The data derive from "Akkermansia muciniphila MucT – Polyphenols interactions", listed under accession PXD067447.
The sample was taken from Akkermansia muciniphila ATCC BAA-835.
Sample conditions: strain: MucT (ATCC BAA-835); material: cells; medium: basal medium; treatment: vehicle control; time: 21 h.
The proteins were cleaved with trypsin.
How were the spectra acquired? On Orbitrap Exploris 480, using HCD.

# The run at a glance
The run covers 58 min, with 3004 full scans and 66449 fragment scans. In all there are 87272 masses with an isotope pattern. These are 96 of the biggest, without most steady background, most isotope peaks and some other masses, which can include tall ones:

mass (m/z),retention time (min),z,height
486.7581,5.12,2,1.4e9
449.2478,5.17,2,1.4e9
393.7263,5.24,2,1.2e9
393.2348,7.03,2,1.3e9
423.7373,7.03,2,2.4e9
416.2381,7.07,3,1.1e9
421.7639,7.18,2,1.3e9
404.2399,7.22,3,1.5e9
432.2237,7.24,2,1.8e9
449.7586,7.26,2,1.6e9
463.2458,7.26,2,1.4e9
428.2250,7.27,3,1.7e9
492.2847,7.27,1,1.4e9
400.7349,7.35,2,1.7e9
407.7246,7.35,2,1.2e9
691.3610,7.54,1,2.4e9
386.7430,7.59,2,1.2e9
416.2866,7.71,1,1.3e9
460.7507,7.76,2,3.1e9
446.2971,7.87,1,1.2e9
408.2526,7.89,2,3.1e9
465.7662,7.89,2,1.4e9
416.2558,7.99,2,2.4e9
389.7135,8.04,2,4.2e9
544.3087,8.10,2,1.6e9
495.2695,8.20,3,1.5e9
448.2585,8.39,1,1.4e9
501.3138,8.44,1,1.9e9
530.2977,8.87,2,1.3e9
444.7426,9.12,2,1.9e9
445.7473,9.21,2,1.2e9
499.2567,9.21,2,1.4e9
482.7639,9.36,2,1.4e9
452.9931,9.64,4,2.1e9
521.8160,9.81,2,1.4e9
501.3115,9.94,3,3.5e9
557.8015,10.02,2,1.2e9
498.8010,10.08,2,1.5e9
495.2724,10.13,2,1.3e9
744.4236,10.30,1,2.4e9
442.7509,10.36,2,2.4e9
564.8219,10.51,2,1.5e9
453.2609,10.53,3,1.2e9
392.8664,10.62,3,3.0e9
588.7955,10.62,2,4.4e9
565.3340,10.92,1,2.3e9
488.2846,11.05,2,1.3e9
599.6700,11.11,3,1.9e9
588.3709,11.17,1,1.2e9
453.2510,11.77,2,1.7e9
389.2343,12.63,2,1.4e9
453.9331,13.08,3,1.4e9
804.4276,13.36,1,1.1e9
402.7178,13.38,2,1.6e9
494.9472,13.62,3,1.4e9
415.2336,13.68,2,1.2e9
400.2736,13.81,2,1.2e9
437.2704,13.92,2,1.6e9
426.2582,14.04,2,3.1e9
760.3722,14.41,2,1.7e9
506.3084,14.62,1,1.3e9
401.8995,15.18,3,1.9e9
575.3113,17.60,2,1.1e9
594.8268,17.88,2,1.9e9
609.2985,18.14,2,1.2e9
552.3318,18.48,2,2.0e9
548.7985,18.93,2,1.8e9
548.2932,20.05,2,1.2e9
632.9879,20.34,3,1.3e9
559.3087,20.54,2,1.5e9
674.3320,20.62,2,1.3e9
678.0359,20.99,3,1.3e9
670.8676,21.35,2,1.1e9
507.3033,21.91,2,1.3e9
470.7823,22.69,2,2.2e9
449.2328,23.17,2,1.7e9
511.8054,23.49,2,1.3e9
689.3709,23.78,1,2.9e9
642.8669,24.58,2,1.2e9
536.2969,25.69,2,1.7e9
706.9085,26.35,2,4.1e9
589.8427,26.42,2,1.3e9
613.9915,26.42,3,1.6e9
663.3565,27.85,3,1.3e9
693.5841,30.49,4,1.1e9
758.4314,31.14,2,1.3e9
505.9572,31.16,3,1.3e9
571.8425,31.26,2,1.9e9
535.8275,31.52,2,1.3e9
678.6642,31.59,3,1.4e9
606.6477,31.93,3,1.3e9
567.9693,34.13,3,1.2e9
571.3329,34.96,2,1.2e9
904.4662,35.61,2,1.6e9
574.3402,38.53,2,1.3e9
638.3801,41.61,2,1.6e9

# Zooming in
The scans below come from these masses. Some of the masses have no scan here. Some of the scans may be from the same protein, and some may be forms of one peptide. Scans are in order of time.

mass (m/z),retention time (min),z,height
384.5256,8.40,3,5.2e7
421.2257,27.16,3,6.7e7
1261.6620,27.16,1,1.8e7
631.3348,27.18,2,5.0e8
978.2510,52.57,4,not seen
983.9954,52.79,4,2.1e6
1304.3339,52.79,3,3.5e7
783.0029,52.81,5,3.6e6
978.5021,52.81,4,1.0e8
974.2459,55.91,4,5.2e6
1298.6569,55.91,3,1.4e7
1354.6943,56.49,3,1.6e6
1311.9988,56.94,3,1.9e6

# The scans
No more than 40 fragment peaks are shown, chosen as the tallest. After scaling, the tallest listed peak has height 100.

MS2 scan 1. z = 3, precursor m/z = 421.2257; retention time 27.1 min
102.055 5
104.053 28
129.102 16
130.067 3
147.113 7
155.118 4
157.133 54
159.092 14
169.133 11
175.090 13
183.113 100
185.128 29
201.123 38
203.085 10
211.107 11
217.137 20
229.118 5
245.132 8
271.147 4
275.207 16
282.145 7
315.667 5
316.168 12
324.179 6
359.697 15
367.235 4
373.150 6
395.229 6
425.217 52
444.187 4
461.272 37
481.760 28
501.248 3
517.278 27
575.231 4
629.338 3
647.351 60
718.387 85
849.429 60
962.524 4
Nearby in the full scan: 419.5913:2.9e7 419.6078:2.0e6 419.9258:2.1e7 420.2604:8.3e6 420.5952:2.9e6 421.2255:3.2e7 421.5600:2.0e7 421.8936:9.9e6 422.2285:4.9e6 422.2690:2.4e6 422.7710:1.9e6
Possible sequences:
1. EVALMAWGEKK (prob. 99%)
Peak identities:
102.06: a1+
104.05: immonium M
129.10: y1-H2O+
147.11: y1+
157.13: int(AL-CO)
159.09: immonium W
175.09: int(MA-CO)
185.13: int(AL)
201.12: a2+
203.09: int(MA)
211.11: b2-H2O+
217.14: int(LM-CO)
229.12: b2+
245.13: int(LM)
275.21: y2+
282.15: b3-H2O+
315.67: y5-NH3++
316.17: int(ALM)
324.18: y5++
359.70: y6++
373.15: int(WGE)
395.23: b4-H2O+
425.22: y7++
444.19: int(AWGE)
461.27: y4+
481.76: y8++
501.25: int(WGEK)
517.28: y9++
629.34: y5-H2O+
647.35: y5+
718.39: y6+
849.43: y7+

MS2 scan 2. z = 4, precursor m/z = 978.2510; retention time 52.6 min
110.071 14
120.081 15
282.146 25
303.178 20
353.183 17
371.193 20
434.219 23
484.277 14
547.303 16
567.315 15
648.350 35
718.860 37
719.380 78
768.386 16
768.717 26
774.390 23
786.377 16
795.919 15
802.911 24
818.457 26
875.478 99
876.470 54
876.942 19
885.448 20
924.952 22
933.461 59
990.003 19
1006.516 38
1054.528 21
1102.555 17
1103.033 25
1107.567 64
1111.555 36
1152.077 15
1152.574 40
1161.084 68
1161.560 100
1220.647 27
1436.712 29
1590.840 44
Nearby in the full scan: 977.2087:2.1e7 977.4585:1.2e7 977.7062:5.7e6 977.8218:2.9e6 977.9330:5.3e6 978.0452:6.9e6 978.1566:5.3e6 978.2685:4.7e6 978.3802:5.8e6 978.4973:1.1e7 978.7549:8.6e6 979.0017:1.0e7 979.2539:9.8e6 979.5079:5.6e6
Possible sequences:
1. (-17.03)-QVHLDELTRSDAAPAFGGIENVP(+15.99)TTAITMGVATIMGAR (prob. 45%)
2. (-17.03)-QVH(+15.99)LDELTRSDAAPAFGGIENVPTTAITMGVATIMGAR (prob. 30%)
3. (-17.03)-QVHLDELTRSDAAP(+15.99)AFGGIENVPTTAITMGVATIMGAR (prob. 10%)
These differ only in where the modification sits.
Peak identities (top candidate):
110.07: immonium H
120.08: immonium F
303.18: y3+
434.22: y4+
547.30: y5+
648.35: y6+
768.72: b22+++
818.46: y8+
875.48: y9+
924.95: b18++
1006.52: y10+
1103.03: b21++
1107.57: y11+
1152.57: b22++
1220.65: y12+

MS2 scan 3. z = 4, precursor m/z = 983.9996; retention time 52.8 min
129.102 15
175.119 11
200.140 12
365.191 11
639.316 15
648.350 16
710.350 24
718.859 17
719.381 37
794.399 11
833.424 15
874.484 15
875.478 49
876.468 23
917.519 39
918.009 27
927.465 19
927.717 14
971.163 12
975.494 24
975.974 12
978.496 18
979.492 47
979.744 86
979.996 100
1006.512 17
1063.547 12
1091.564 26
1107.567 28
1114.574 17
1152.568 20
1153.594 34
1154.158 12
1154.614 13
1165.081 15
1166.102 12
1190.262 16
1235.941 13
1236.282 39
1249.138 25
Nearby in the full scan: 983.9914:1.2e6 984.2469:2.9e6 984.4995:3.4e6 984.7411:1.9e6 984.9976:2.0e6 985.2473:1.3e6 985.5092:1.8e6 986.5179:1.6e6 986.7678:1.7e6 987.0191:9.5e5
Possible sequences:
1. QVHLDELTRSDAAPAFGGIENVPTTAITMGVATIMGAR plus a sodium ion in place of a proton (+21.982 Da), site not determined (prob. 40%)
Peak identities:
175.12: y1+
200.14: a2+
365.19: b3+
639.32: b11-NH3++
648.35: y6+
710.35: b13-NH3++
718.86: b13++
719.38: y7+
794.40: b15-NH3++
875.48: y9+
979.49: precursor-H2O++++
979.74: precursor-NH3++++
980.00: precursor-NH3++++ isotope
1006.51: y10+
1091.56: y22++
1107.57: y11+
1152.57: y34+++
1165.08: y23++
1190.26: y35+++
1235.94: y36+++
1236.28: y36+++ isotope
1249.14: y25++

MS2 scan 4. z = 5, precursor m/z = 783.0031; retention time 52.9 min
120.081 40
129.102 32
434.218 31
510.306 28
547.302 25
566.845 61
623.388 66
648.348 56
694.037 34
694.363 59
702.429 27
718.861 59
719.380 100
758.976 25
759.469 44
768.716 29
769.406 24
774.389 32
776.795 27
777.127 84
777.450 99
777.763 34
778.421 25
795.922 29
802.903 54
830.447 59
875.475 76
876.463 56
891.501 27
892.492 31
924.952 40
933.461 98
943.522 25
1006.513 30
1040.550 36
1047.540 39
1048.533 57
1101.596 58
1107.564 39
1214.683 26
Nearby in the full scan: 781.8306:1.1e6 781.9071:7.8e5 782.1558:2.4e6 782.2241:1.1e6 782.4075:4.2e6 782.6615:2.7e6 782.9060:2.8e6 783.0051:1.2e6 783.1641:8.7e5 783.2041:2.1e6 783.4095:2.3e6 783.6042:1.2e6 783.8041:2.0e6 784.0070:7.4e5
Possible sequences:
1. QVHLDELTRSDAAPAFGGIENVPTTAITMGVATIMGAR (prob. 90%)
Peak identities:
120.08: immonium F
434.22: y4+
547.30: y5+
648.35: y6+
718.86: b13++
719.38: y7+
774.39: b22+++
795.92: y16++
802.90: b15++
875.48: y9+
924.95: b18-NH3++
933.46: b18++
1006.51: y10+
1107.56: y11+

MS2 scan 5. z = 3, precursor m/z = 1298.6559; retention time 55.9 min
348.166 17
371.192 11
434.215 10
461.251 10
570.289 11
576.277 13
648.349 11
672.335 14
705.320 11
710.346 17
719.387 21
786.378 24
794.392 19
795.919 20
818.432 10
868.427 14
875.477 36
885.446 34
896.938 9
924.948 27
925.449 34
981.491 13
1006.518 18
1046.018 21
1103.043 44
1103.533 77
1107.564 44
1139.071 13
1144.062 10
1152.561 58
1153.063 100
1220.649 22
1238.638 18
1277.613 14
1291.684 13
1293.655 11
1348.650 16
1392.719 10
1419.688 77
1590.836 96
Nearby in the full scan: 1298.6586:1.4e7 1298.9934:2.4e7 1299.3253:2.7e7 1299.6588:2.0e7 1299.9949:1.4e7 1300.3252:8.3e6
Compared with scan 4, the neutral mass is about 17.03 Da lighter. Shared peaks include that scan's y4+, y6+, y7+, y9+, y10+, y11+ and y16++. Moved by the same mass, divided by the ion's charge: scan 4's b13++ to 710.35, b15++ to 794.39, b18++ to 924.95.
Possible sequences:
1. (-17.03)-QVHLDELTRSDAAPAFGGIENVPTTAITMGVATIMGAR (prob. 99%)
Peak identities:
348.17: b3+
371.19: int(PTTA)
434.22: y4+
461.25: b4+
576.28: b5+
648.35: y6+
705.32: b6+
710.35: b13++
719.39: y7+
794.39: b15++
795.92: y16++
875.48: y9+
924.95: b18++
925.45: b18++ isotope
981.49: b19++
1006.52: y10+
1046.02: b20++
1107.56: y11+
1144.06: b22-NH3++
1152.56: b22++
1153.06: b22++ isotope
1220.65: y12+
1277.61: b11+
1291.68: y13+
1348.65: b12+
1419.69: b13+
1590.84: y16+

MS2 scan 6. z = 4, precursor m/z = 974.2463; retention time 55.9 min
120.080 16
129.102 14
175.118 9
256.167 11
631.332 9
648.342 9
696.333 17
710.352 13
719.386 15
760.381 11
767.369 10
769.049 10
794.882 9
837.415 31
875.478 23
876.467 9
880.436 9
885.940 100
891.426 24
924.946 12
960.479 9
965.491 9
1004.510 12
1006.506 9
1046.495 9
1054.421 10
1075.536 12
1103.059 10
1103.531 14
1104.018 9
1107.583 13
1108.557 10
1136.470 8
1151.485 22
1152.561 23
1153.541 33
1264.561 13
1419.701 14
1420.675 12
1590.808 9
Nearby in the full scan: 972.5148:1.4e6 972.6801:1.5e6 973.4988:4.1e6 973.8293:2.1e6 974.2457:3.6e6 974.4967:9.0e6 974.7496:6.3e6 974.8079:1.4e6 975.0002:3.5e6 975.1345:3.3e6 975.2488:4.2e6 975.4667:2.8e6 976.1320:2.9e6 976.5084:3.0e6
The same neutral mass as scan 5, at another charge and at about the same time. Shared peaks include scan 5's b18++, b22++, y6+, y7+, y9+, y10+, y11+ and y16+.
Possible sequences:
1. (-17.03)-QVHLDELTRSDAAPAFGGIENVPTTAITMGVATIMGAR (prob. 90%)
Peak identities:
120.08: immonium F
175.12: y1+
631.33: y6-NH3+
648.34: y6+
710.35: b13++
719.39: y7+
875.48: y9+
924.95: b18++
1006.51: y10+
1075.54: b9+
1107.58: y11+
1152.56: b22++
1419.70: b13+
1590.81: y16+

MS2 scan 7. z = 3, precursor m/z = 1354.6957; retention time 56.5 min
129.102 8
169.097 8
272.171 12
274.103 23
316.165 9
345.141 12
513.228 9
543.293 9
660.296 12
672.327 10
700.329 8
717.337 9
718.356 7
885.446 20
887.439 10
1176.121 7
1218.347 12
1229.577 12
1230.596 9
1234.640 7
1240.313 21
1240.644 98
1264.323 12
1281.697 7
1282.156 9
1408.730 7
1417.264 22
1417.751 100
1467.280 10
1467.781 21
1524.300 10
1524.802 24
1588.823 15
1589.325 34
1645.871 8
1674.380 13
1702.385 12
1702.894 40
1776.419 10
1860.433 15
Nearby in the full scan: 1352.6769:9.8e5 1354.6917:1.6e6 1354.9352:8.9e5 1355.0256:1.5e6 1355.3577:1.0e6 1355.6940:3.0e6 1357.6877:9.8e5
Possible sequences:
1. SDAAPAFGGIENVPTTAITMGVATIMGAREVALMAWGEKK (prob. 60%)
Peak identities:
129.10: y1-H2O+
274.10: b3+
316.17: int(PAF)
345.14: b4+
513.23: b6+
543.29: int(PAFGGI)
660.30: b7+
1229.58: b13+
1408.73: y27-NH3++
1417.75: y12+

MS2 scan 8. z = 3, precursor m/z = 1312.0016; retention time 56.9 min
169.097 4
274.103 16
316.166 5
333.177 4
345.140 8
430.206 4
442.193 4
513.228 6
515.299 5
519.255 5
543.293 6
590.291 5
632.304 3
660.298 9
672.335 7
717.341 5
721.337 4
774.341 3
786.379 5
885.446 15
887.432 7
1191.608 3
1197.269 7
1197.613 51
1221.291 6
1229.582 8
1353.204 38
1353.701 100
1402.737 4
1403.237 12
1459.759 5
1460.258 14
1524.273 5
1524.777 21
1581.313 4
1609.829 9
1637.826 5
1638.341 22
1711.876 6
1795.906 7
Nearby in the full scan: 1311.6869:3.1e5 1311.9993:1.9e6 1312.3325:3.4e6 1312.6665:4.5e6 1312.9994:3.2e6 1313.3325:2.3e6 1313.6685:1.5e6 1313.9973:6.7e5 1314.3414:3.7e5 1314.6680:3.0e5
Possible sequences:
1. SDAAPAFGGIENVPTTAITMGVATIMGAREVALMAWGEK (prob. 90%)
Peak identities:
274.10: b3+
316.17: int(PAF)
333.18: y3+
345.14: b4+
430.21: int(PAFGG)
442.19: b5+
513.23: b6+
519.26: y4+
543.29: int(PAFGGI)
590.29: y5+
632.30: a7+
660.30: b7+
672.34: y12-NH3++
721.34: y6+
774.34: b9+
887.43: b10+
1229.58: b13+
1353.20: y26++
1353.70: y26++ isotope
1402.74: y27++
1403.24: y27++ isotope
1459.76: y28++
1460.26: y28++ isotope
1524.27: y29++
1637.83: y32++
1795.91: b19-H2O+

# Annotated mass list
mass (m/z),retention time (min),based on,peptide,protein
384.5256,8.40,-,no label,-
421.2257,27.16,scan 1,EVALMAWGEKK,nagB
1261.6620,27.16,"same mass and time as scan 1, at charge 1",EVALMAWGEKK,nagB
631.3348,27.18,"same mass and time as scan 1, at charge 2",EVALMAWGEKK,nagB
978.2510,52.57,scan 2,(-17.03)-QVHLDELTRSDAAPAFGGIENVP(+15.99)TTAITMGVATIMGAR (site uncertain),nagB
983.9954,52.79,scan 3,QVHLDELTRSDAAPAFGGIENVPTTAITMGVATIMGAR with a sodium ion in place of a proton (+21.982 Da); the site is not settled (only a guess),"nagB, if the peptide is right"
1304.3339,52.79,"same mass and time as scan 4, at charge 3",QVHLDELTRSDAAPAFGGIENVPTTAITMGVATIMGAR,nagB
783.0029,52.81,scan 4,QVHLDELTRSDAAPAFGGIENVPTTAITMGVATIMGAR,nagB
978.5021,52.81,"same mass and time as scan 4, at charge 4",QVHLDELTRSDAAPAFGGIENVPTTAITMGVATIMGAR,nagB
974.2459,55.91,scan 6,(-17.03)-QVHLDELTRSDAAPAFGGIENVPTTAITMGVATIMGAR,nagB
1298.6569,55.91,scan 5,(-17.03)-QVHLDELTRSDAAPAFGGIENVPTTAITMGVATIMGAR,nagB
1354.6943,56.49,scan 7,SDAAPAFGGIENVPTTAITMGVATIMGAREVALMAWGEKK (uncertain),"nagB, if the peptide is right"
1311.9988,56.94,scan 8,SDAAPAFGGIENVPTTAITMGVATIMGAREVALMAWGEK,nagB

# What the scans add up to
- Scans 1, 2, 4, 5, 6 and 8: 3 peptides of Glucosamine-6-phosphate deaminase (nagB, B2UN29). These scans cover residues 216-264 of its 303 residues. Scans 3 and 7 may belong here too.